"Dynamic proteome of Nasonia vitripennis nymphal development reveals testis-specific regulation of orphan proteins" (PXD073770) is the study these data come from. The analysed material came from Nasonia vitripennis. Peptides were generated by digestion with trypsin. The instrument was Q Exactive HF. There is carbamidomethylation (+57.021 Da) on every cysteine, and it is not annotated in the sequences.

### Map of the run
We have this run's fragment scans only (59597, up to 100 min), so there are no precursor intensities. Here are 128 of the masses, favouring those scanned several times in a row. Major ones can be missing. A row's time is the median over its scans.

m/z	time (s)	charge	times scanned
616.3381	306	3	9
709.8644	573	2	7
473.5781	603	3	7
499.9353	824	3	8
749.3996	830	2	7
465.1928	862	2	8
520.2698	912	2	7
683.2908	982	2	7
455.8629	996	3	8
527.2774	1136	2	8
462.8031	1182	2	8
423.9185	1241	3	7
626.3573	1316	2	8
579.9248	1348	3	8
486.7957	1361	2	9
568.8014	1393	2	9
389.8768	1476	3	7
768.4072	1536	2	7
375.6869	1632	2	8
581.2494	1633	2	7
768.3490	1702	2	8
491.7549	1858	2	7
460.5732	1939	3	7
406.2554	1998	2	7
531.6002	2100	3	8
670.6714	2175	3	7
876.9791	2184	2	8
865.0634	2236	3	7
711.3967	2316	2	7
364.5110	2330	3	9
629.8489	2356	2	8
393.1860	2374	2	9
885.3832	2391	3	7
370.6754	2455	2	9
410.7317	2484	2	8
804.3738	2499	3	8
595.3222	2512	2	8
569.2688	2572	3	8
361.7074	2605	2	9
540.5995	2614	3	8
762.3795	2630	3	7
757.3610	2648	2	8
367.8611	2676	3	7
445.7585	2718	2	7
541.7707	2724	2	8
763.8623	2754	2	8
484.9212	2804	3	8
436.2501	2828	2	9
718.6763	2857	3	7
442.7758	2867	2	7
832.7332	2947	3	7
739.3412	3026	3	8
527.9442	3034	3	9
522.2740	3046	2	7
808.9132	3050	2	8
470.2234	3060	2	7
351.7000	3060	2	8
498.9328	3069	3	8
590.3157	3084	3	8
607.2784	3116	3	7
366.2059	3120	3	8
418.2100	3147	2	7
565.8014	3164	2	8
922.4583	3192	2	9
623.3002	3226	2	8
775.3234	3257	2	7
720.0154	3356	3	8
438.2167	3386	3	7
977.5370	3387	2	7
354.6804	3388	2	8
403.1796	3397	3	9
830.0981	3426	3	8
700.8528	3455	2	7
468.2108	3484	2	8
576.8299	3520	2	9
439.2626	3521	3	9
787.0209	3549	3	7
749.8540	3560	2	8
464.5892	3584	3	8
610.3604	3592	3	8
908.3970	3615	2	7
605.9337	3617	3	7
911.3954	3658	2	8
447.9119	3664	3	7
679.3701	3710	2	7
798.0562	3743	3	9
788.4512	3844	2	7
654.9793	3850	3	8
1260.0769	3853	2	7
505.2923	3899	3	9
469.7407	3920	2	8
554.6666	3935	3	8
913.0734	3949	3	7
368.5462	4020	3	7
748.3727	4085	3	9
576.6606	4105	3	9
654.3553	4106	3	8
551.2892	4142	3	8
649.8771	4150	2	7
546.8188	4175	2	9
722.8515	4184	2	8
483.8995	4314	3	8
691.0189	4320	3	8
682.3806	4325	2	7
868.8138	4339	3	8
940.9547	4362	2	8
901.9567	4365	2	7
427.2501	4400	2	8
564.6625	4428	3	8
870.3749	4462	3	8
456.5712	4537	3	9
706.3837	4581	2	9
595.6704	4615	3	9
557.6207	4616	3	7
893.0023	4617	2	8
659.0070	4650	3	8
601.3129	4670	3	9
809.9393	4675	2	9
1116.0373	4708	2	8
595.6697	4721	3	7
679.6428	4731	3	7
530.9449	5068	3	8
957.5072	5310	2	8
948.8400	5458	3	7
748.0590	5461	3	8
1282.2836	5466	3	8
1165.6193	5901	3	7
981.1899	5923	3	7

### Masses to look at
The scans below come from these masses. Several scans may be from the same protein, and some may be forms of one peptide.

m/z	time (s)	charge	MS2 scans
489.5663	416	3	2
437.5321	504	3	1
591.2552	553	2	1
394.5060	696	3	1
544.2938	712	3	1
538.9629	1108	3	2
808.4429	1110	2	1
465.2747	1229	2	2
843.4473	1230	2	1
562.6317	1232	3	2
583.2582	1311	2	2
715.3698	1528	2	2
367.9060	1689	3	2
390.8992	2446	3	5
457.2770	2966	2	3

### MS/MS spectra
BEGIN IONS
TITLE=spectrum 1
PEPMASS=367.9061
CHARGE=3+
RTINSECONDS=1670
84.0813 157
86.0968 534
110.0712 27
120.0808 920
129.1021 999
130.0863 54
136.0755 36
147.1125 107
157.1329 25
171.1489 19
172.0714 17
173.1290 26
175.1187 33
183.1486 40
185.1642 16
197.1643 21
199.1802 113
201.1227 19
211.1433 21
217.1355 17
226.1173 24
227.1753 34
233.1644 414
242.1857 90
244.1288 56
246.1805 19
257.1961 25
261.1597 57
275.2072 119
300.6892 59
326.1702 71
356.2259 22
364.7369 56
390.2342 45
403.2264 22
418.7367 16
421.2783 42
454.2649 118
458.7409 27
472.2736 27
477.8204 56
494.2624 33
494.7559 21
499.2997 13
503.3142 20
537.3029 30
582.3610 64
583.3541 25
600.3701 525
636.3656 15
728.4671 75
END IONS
Assigned peaks:
y1: 147.1125
y2: 275.2072
y3: 390.2342
y4: 503.3142
y5: 600.3701
y5^2: 300.6892
y6: 728.4671
y6^2: 364.7369
y7^2: 421.2783
y8^2: 477.8204
b2: 261.1597
y1-18: 129.1021
y1-17: 130.0863
y2-18: 257.1961
y6-17^2: 356.2259
b5-17: 582.3610
a2: 233.1644
int. PI-28: 183.1486
int. II-28: 199.1802
int. PI: 211.1433
int. II: 227.1753
int. IK: 242.1857
int. DK: 244.1288
int. PID: 326.1702
int. KPID: 454.2649
imm K-17: 84.0813
imm L/I: 86.0968
imm F: 120.0808
Peptide matches:
  FIIKPIDKK [99%]
Source protein: Moesin/ezrin/radixin homolog 1 (A0A7M7QEG5)

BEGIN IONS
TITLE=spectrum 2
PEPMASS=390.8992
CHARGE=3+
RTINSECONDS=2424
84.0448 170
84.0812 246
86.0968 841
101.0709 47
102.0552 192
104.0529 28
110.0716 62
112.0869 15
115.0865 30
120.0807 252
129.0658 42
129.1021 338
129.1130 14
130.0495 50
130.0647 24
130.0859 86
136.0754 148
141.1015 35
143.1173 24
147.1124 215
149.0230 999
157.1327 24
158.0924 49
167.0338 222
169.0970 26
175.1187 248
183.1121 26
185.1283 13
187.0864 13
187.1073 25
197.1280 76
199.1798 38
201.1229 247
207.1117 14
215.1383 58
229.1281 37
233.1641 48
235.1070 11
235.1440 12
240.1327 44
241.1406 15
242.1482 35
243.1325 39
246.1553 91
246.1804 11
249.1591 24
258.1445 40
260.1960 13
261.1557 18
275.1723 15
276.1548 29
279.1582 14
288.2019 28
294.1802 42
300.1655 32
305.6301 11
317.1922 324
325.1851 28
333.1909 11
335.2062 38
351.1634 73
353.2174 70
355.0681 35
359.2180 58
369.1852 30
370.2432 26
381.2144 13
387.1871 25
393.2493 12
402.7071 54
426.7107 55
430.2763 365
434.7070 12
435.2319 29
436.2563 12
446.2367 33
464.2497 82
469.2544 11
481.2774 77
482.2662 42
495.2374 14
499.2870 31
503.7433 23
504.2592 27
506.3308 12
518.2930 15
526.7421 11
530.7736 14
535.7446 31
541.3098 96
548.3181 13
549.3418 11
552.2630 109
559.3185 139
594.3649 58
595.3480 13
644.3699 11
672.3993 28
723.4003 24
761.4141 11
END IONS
Assigned peaks:
y1: 175.1187
y2: 246.1553
y3: 317.1922
y4: 430.2763
y5: 559.3185
y6: 672.3993
b2: 258.1445
b4: 499.2870
y1-17: 158.0924
y2-17: 229.1281
y3-17: 300.1655
y5-18: 541.3098
b2-18: 240.1327
b3-18: 353.2174
b4-18: 481.2774
b4-18^2: 241.1406
b5-18: 594.3649
b5-17: 595.3480
b6-18: 723.4003
a1: 102.0552
int. KLQ: 370.2432
imm E-18: 84.0448
imm K-17: 84.0812
imm L/I: 86.0968
imm Q: 101.0709
imm R-17: 112.0869
imm R: 129.1130
Peptide matches:
  EKLQLEIAAR [99%]
Source protein: Moesin/ezrin/radixin homolog 1 (A0A7M7QEG5)

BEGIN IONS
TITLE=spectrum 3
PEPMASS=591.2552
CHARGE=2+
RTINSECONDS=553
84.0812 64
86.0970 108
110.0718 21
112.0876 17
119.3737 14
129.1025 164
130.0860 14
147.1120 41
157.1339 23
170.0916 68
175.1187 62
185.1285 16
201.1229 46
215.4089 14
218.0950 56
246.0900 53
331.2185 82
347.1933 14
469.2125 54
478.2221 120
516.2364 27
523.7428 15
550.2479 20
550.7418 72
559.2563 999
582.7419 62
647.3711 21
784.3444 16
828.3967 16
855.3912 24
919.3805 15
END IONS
Assigned peaks:
y1: 175.1187
y2: 331.2185
b2: 246.0900
y7-17: 919.3805
a2: 218.0950
p-64^2: 559.2563
p-17^2: 582.7419
imm R-17: 112.0876
Peptide matches:
  NMAEEM(+15.99)ERR [90%]
Source protein: Moesin/ezrin/radixin homolog 1 (A0A7M7QEG5)

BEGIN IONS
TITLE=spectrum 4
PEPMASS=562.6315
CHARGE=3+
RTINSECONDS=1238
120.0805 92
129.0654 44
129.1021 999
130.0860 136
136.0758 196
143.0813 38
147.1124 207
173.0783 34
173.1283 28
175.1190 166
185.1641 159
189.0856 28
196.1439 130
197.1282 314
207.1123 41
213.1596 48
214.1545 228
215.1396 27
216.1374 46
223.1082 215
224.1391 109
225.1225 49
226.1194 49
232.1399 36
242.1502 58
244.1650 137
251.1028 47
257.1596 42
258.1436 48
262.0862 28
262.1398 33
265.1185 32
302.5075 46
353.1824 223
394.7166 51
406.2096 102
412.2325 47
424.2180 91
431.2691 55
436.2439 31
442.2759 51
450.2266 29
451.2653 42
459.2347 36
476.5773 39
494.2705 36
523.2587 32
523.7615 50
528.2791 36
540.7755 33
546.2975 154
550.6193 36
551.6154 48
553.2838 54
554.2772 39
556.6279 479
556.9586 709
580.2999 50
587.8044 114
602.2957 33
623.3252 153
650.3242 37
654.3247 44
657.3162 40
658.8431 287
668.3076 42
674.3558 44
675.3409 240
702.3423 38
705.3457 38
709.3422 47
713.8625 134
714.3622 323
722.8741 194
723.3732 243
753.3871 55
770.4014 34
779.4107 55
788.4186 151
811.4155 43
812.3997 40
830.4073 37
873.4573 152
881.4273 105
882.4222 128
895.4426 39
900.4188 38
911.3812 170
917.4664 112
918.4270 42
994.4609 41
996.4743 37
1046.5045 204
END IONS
Assigned peaks:
y1: 147.1124
y3: 431.2691
y3^2: 216.1374
y4: 546.2975
y5: 675.3409
y6: 788.4186
y6^2: 394.7166
y7: 917.4664
y7^2: 459.2347
y8: 1046.5045
y8^2: 523.7615
y9^2: 587.8044
y10^2: 623.3252
y11^2: 658.8431
y12^2: 722.8741
y13^2: 779.4107
b2: 242.1502
b13^2: 770.4014
y1-18: 129.1021
y1-17: 130.0860
y2-18: 257.1596
y2-17: 258.1436
y4-18: 528.2791
y7-18^2: 450.2266
y11-17^2: 650.3242
y12-18^2: 713.8625
y12-17^2: 714.3622
b2-18: 224.1391
b2-17: 225.1225
b3-17: 353.1824
b4-17: 424.2180
b5-18: 494.2705
b8-17: 881.4273
a2: 214.1545
p-18^3: 556.6279
p-17^3: 556.9586
int. AA: 143.0813
y12^2+i: 723.3732
Peptide matches:
  QLQAAKEELEDRQK [99%]
Source protein: Moesin/ezrin/radixin homolog 1 (A0A7M7QEG5)

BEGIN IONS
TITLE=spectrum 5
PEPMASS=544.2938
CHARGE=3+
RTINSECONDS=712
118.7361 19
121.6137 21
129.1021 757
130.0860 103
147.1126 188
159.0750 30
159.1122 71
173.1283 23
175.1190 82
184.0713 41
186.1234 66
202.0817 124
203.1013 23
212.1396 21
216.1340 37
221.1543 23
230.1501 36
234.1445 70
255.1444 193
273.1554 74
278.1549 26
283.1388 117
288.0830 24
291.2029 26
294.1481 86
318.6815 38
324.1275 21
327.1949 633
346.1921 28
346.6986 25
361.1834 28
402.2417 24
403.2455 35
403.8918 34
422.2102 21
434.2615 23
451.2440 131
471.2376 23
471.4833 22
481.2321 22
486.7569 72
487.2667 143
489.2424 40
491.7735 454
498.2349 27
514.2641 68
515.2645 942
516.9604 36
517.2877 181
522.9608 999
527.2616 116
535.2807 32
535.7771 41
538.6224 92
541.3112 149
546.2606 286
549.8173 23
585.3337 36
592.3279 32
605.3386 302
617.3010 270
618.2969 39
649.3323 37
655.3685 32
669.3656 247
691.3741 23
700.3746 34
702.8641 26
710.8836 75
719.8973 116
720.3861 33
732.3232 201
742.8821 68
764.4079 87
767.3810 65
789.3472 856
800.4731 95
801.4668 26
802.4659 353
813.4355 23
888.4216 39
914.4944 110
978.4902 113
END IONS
Assigned peaks:
y1: 147.1126
y2: 294.1481
y3: 422.2102
y5: 649.3323
y8: 978.4902
b3^2: 221.1543
b5^2: 327.1949
b7^2: 434.2615
b8^2: 491.7735
b9^2: 541.3112
b10^2: 605.3386
b11^2: 669.3656
b12^2: 742.8821
y1-18: 129.1021
y1-17: 130.0860
y2-64: 230.1501
y5-64: 585.3337
y8-64: 914.4944
y8-17^2: 481.2321
b5-17^2: 318.6815
p-64^3: 522.9608
p-17^3: 538.6224
Peptide matches:
  RRKPDTIDVQQM(+15.99)K [99%]
Source protein: Moesin/ezrin/radixin homolog 1 (A0A7M7QEG5)

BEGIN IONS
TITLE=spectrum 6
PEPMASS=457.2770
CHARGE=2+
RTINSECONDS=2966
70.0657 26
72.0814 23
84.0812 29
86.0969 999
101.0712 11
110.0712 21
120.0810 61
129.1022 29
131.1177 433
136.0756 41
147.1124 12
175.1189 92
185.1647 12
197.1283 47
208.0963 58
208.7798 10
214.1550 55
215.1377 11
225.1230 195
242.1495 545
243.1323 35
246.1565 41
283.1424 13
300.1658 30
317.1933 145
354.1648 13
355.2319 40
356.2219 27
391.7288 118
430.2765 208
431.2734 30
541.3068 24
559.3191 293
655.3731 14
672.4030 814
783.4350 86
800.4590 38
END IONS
Relative to scan 2, the neutral mass is about 257.14 Da lighter. Shared peaks include that scan's y1, y2, y3, y4, y5 and y6. Shifted by that mass: that scan's b4 to 242.1495 (b2 here).
Assigned peaks:
y1: 175.1189
y2: 246.1565
y3: 317.1933
y4: 430.2765
y5: 559.3191
y6: 672.4030
y7: 800.4590
b2: 242.1495
b3: 355.2319
y3-17: 300.1658
y5-18: 541.3068
y6-17: 655.3731
y7-17: 783.4350
y7-18^2: 391.7288
b2-17: 225.1230
a2: 214.1550
int. LE-28: 215.1377
int. LE: 243.1323
imm L/I: 86.0969
imm Q: 101.0712
Peptide matches:
  LQLEIAAR [99%]
Source protein: Moesin/ezrin/radixin homolog 1 (A0A7M7QEG5)

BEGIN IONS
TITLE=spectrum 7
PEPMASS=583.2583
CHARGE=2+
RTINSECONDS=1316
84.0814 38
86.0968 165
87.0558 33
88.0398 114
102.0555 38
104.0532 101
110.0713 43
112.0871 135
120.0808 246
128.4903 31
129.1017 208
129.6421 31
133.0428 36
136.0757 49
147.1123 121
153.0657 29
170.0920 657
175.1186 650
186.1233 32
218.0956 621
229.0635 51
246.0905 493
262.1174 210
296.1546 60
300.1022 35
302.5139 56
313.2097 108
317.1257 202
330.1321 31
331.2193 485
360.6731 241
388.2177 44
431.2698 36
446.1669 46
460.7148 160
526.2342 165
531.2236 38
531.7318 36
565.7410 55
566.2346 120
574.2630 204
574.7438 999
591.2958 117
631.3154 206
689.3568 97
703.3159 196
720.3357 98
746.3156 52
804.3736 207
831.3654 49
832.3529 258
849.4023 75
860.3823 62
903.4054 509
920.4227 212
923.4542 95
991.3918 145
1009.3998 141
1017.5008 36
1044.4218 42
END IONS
Compared with scan 3, the neutral mass is about 15.99 Da lighter. Recurring here: scan 3's b2, y1 and y2.
Assigned peaks:
y1: 175.1186
y2: 331.2193
y4: 591.2958
y4^2: 296.1546
y5: 720.3357
y5^2: 360.6731
y7: 920.4227
y7^2: 460.7148
y8^2: 526.2342
b2: 246.0905
b3: 317.1257
b4: 446.1669
b8: 991.3918
y2-18: 313.2097
y5-17: 703.3159
y6-18: 831.3654
y6-17: 832.3529
y7-17: 903.4054
b2-17: 229.0635
b3-17: 300.1022
a1: 87.0558
a2: 218.0956
p-17^2: 574.7438
imm E: 102.0555
imm M: 104.0532
imm R-17: 112.0871
Peptide matches:
  NMAEEMERR [99%]
Source protein: Moesin/ezrin/radixin homolog 1 (A0A7M7QEG5)

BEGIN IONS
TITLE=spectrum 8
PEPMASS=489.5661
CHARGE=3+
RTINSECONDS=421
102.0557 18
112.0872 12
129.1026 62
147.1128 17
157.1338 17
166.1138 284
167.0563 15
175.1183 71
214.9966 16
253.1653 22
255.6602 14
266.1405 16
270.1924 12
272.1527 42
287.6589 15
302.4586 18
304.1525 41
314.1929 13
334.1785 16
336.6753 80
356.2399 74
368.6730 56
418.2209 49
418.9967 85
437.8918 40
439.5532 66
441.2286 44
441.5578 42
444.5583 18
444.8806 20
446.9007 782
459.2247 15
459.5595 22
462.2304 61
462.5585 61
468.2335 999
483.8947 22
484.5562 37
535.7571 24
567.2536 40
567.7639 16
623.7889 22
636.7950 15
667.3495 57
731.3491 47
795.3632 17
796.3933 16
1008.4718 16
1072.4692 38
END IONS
Assigned peaks:
y1: 175.1183
y2^2: 166.1138
y4^2: 304.1525
y5^2: 368.6730
b2: 270.1924
b4^2: 266.1405
b6: 731.3491
y2-17: 314.1929
y4-64^2: 272.1527
y5-64^2: 336.6753
b2-17: 253.1653
b6-64: 667.3495
b7-64: 796.3933
b9-64: 1072.4692
a3: 356.2399
p-64^3: 468.2335
p-17^3: 483.8947
imm E: 102.0557
imm R-17: 112.0872
Peptide matches:
  LRNM(+15.99)AEEM(+15.99)ERR [99%]
Source protein: Moesin/ezrin/radixin homolog 1 (A0A7M7QEG5)

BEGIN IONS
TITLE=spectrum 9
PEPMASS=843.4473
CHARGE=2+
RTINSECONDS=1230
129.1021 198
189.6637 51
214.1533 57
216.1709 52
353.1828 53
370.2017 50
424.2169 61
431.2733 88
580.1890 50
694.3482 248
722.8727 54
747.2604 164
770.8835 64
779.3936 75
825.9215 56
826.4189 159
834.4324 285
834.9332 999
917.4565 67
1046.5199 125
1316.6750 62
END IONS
The same neutral mass as scan 4, in a different charge state and at about the same time. Shared peaks include scan 4's y3, y7, y8 and y12^2.
Assigned peaks:
y3: 431.2733
y7: 917.4565
y8: 1046.5199
y11: 1316.6750
y12^2: 722.8727
b3: 370.2017
y1-18: 129.1021
b3-17: 353.1828
b4-17: 424.2169
a2: 214.1533
p-18^2: 834.4324
p-17^2: 834.9332
Peptide matches:
  QLQAAKEELEDRQK [90%]
Source protein: Moesin/ezrin/radixin homolog 1 (A0A7M7QEG5)

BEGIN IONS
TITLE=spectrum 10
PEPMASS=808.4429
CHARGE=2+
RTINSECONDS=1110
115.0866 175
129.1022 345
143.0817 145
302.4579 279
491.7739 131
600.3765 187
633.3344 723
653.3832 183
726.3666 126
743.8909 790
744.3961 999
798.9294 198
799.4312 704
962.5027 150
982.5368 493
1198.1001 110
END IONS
Assigned peaks:
y5: 633.3344
y8: 962.5027
b5: 653.3832
b8: 982.5368
b8^2: 491.7739
y1-18: 129.1022
b12-17^2: 726.3666
p-18^2: 798.9294
p-17^2: 799.4312
Peptide matches:
  RRKPDTIDVQQMK selected as M+1 [60%]
Source protein: Moesin/ezrin/radixin homolog 1 (A0A7M7QEG5), if the peptide is right

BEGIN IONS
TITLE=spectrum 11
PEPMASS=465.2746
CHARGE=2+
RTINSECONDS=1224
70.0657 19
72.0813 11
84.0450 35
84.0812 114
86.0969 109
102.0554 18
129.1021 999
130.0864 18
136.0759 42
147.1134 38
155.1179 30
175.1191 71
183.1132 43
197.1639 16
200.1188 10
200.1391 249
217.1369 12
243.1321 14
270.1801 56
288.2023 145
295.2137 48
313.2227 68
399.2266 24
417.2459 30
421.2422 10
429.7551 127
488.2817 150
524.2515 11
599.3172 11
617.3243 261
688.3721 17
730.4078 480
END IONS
Assigned peaks:
y1: 175.1191
y2: 288.2023
y3: 417.2459
y4: 488.2817
y5: 617.3243
y6: 730.4078
y7^2: 429.7551
b2: 200.1391
b3: 313.2227
y5-18: 599.3172
y7-17^2: 421.2422
b2-17: 183.1132
b3-18: 295.2137
int. LE: 243.1321
imm E-18: 84.0450
imm K-17: 84.0812
imm L/I: 86.0969
imm E: 102.0554
Peptide matches:
  AKLEAEIR [99%]
Source protein: Moesin/ezrin/radixin homolog 1 (A0A7M7QEG5)

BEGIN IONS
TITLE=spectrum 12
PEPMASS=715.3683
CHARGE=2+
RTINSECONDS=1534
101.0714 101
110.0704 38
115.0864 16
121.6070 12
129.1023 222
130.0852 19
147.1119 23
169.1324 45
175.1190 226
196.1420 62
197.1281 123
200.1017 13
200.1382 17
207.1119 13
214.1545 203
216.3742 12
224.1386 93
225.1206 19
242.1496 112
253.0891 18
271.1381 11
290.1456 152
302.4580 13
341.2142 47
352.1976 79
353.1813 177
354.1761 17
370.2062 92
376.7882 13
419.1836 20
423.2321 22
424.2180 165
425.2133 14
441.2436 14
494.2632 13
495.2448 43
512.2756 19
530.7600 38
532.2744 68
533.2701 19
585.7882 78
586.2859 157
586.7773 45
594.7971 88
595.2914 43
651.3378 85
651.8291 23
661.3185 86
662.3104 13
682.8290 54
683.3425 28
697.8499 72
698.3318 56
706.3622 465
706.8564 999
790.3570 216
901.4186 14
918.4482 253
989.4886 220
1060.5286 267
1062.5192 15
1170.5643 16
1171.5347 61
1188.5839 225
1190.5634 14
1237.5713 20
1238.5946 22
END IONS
Compared with scan 4, the neutral mass is about 256.15 Da lighter. Recurring here: that scan's b2. Shifted by that mass: that scan's y3 to 175.1190 (y1 here), y4 to 290.1456 (y2 here), y5 to 419.1836 (y3 here), y6 to 532.2744 (y4 here), y7 to 661.3185 (y5 here).
Assigned peaks:
y1: 175.1190
y2: 290.1456
y3: 419.1836
y4: 532.2744
y5: 661.3185
y6: 790.3570
y7: 918.4482
y8: 989.4886
y8^2: 495.2448
y9: 1060.5286
y9^2: 530.7600
y10: 1188.5839
y10^2: 594.7971
y11^2: 651.3378
b2: 242.1496
b3: 370.2062
b4: 441.2436
b5: 512.2756
y7-17: 901.4186
y10-18: 1170.5643
y10-18^2: 585.7882
y10-17^2: 586.2859
b2-18: 224.1386
b2-17: 225.1206
b3-18: 352.1976
b3-17: 353.1813
b4-18: 423.2321
b4-17: 424.2180
b5-18: 494.2632
b11-17: 1238.5946
a1: 101.0714
a2: 214.1545
p-18^2: 706.3622
p-17^2: 706.8564
int. QA: 200.1017
int. AK: 200.1382
int. QAA: 271.1381
Peptide matches:
  QLQAAKEELEDR [99%]
Source protein: Moesin/ezrin/radixin homolog 1 (A0A7M7QEG5)

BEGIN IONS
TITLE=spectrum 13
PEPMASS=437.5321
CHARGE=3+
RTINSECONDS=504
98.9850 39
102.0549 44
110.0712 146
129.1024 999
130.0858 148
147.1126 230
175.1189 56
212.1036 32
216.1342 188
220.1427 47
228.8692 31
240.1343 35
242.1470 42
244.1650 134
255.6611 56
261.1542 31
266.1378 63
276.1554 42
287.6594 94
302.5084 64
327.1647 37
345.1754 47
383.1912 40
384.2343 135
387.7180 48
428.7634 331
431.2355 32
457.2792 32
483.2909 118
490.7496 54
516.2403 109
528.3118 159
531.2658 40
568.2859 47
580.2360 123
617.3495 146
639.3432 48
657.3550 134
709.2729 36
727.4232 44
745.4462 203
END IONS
Assigned peaks:
y1: 175.1189
y4: 580.2360
y5: 709.2729
b3: 384.2343
b4: 531.2658
b4^2: 266.1378
y4-64: 516.2403
imm E: 102.0549
Peptide matches:
  LRNM(+15.99)AEEM(+15.99)ER [70%]
Source protein: Moesin/ezrin/radixin homolog 1 (A0A7M7QEG5), if the peptide is right

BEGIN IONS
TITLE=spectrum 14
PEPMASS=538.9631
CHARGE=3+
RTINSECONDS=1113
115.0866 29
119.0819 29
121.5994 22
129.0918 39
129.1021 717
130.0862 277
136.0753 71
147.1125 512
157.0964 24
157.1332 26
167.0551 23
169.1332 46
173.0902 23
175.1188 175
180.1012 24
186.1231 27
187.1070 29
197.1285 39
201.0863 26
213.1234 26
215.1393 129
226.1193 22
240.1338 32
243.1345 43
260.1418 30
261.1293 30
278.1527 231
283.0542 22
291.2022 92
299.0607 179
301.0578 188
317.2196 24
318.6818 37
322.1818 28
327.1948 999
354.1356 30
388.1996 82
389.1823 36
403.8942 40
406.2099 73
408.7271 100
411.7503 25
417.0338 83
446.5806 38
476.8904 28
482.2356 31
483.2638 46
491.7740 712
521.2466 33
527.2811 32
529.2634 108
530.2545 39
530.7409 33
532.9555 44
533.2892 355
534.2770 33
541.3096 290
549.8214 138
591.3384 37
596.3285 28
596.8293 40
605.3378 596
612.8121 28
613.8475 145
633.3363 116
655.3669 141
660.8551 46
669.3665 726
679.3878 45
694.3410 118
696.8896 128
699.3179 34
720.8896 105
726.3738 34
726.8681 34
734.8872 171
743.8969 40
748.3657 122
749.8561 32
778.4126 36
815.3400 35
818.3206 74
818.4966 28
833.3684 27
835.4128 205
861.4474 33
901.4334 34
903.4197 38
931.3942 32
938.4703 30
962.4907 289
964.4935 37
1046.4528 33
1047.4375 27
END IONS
Against scan 5, the neutral mass is about 15.99 Da lighter. The peaks in common include that scan's b5^2, b8^2, b9^2, b10^2, b11^2 and y1. Shifted by that mass, divided by the ion's charge: scan 5's b12^2 to 734.8872, y2 to 278.1527, y3 to 406.2099, y5 to 633.3363, y8 to 962.4907.
Assigned peaks:
y1: 147.1125
y2: 278.1527
y3: 406.2099
y5: 633.3363
y6: 748.3657
y7: 861.4474
y8: 962.4907
b5^2: 327.1948
b8^2: 491.7740
b9^2: 541.3096
b10^2: 605.3378
b11^2: 669.3665
b12^2: 734.8872
y1-18: 129.1021
y1-17: 130.0862
y2-18: 260.1418
y2-17: 261.1293
y3-18: 388.1996
y3-17: 389.1823
y9-18^2: 530.2545
y12-18^2: 720.8896
b5-17^2: 318.6818
b8-17^2: 483.2638
b10-18^2: 596.3285
b10-17^2: 596.8293
b11-17^2: 660.8551
b12-17^2: 726.3738
p-18^3: 532.9555
p-17^3: 533.2892
int. TI-18: 197.1285
int. TI: 215.1393
Peptide matches:
  RRKPDTIDVQQMK [99%]
Source protein: Moesin/ezrin/radixin homolog 1 (A0A7M7QEG5)

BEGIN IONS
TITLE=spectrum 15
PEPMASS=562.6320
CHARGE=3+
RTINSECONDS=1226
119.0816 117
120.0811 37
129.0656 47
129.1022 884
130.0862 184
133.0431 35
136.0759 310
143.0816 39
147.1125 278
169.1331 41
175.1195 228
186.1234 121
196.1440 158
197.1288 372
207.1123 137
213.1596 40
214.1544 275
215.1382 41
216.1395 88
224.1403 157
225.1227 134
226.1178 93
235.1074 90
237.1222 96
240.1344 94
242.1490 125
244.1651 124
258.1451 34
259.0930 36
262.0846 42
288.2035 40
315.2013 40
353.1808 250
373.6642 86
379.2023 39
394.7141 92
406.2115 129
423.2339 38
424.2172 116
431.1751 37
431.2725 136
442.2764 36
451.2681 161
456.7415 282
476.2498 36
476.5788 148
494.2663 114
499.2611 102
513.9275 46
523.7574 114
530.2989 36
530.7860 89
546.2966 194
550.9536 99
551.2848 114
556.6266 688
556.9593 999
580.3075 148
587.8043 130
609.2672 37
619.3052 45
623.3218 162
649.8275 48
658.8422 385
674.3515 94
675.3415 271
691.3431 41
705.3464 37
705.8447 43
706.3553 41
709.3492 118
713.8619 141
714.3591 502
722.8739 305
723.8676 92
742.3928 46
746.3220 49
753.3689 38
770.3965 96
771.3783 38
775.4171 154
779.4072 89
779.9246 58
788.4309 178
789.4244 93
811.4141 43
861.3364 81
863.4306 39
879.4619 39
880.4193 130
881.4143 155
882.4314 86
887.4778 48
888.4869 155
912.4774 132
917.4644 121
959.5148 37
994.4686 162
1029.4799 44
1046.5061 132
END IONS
Same precursor as scan 4 and at about the same time. Shared peaks include that scan's y7, y8, y8^2, y9^2, y10^2, y11^2, y12^2 and y13^2.
Assigned peaks:
y1: 147.1125
y3: 431.2725
y3^2: 216.1395
y4: 546.2966
y5: 675.3415
y6: 788.4309
y6^2: 394.7141
y7: 917.4644
y8: 1046.5061
y8^2: 523.7574
y9^2: 587.8043
y10^2: 623.3218
y11^2: 658.8422
y12^2: 722.8739
y13^2: 779.4072
b2: 242.1490
b12^2: 706.3553
b13^2: 770.3965
y1-18: 129.1022
y1-17: 130.0862
y2-17: 258.1451
y8-17: 1029.4799
y11-18^2: 649.8275
y12-18^2: 713.8619
y12-17^2: 714.3591
b2-18: 224.1403
b2-17: 225.1227
b3-17: 353.1808
b4-18: 423.2339
b4-17: 424.2172
b5-18: 494.2663
b11-18^2: 619.3052
a2: 214.1544
p-18^3: 556.6266
p-17^3: 556.9593
int. AA: 143.0816
int. EE: 259.0930
Peptide matches:
  QLQAAKEELEDRQK [99%]
Source protein: Moesin/ezrin/radixin homolog 1 (A0A7M7QEG5)

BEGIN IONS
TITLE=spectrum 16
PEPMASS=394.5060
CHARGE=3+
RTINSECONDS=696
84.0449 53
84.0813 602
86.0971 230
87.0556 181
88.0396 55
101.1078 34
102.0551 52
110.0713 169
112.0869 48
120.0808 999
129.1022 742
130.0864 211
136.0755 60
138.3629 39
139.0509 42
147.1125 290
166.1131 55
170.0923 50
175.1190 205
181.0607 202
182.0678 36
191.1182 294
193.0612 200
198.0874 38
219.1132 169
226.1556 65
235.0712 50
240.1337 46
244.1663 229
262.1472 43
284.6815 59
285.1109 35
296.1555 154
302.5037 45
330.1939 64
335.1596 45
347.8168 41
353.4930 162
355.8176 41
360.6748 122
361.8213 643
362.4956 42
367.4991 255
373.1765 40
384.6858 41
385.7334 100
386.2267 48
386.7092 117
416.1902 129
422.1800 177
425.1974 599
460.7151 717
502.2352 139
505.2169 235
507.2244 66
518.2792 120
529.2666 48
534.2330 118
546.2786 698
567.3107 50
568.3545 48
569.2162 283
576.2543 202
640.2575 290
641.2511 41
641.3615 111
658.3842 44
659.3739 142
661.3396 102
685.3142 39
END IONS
Against scan 7, the neutral mass is about 15.99 Da heavier. The peaks in common include scan 7's y1, y4^2, y5^2 and y7^2. Moved by the same mass, divided by the ion's charge: that scan's y8^2 to 534.2330.
Assigned peaks:
y1: 175.1190
y2^2: 166.1131
y4^2: 296.1555
y5^2: 360.6748
y6^2: 425.1974
y7^2: 460.7151
y8^2: 534.2330
y6-18^2: 416.1902
y8-64^2: 502.2352
b2-64: 198.0874
a1: 87.0556
imm E-18: 84.0449
imm E: 102.0551
imm R-17: 112.0869
Peptide matches:
  NM(+15.99)AEEMERR [99%]
Source protein: Moesin/ezrin/radixin homolog 1 (A0A7M7QEG5)

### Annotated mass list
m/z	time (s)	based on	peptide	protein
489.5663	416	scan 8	LRNM(+15.99)AEEM(+15.99)ERR	Moesin/ezrin/radixin homolog 1 (A0A7M7QEG5)
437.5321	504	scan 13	LRNM(+15.99)AEEM(+15.99)ER (uncertain)	Moesin/ezrin/radixin homolog 1 (A0A7M7QEG5), if the peptide is right
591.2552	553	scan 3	NMAEEM(+15.99)ERR	Moesin/ezrin/radixin homolog 1 (A0A7M7QEG5)
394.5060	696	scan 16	NM(+15.99)AEEMERR	Moesin/ezrin/radixin homolog 1 (A0A7M7QEG5)
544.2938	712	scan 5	RRKPDTIDVQQM(+15.99)K	Moesin/ezrin/radixin homolog 1 (A0A7M7QEG5)
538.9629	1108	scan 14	RRKPDTIDVQQMK	Moesin/ezrin/radixin homolog 1 (A0A7M7QEG5)
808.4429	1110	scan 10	RRKPDTIDVQQMK selected as M+1 (uncertain)	Moesin/ezrin/radixin homolog 1 (A0A7M7QEG5), if the peptide is right
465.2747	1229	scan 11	AKLEAEIR	Moesin/ezrin/radixin homolog 1 (A0A7M7QEG5)
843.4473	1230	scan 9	QLQAAKEELEDRQK	Moesin/ezrin/radixin homolog 1 (A0A7M7QEG5)
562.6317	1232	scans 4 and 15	QLQAAKEELEDRQK	Moesin/ezrin/radixin homolog 1 (A0A7M7QEG5)
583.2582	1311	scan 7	NMAEEMERR	Moesin/ezrin/radixin homolog 1 (A0A7M7QEG5)
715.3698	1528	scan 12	QLQAAKEELEDR	Moesin/ezrin/radixin homolog 1 (A0A7M7QEG5)
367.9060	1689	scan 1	FIIKPIDKK	Moesin/ezrin/radixin homolog 1 (A0A7M7QEG5)
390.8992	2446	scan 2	EKLQLEIAAR	Moesin/ezrin/radixin homolog 1 (A0A7M7QEG5)
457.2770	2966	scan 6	LQLEIAAR	Moesin/ezrin/radixin homolog 1 (A0A7M7QEG5)

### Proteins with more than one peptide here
- Scans 1, 2, 3, 4, 5, 6, 7, 8, 9, 11, 12, 14, 15 and 16: 9 peptides of Moesin/ezrin/radixin homolog 1 (A0A7M7QEG5). These scans cover residues 255-263, 294-306, 321-330, 344-354, 374-387 and 408-415 of its 572 residues. Scans 10 and 13 may belong here too.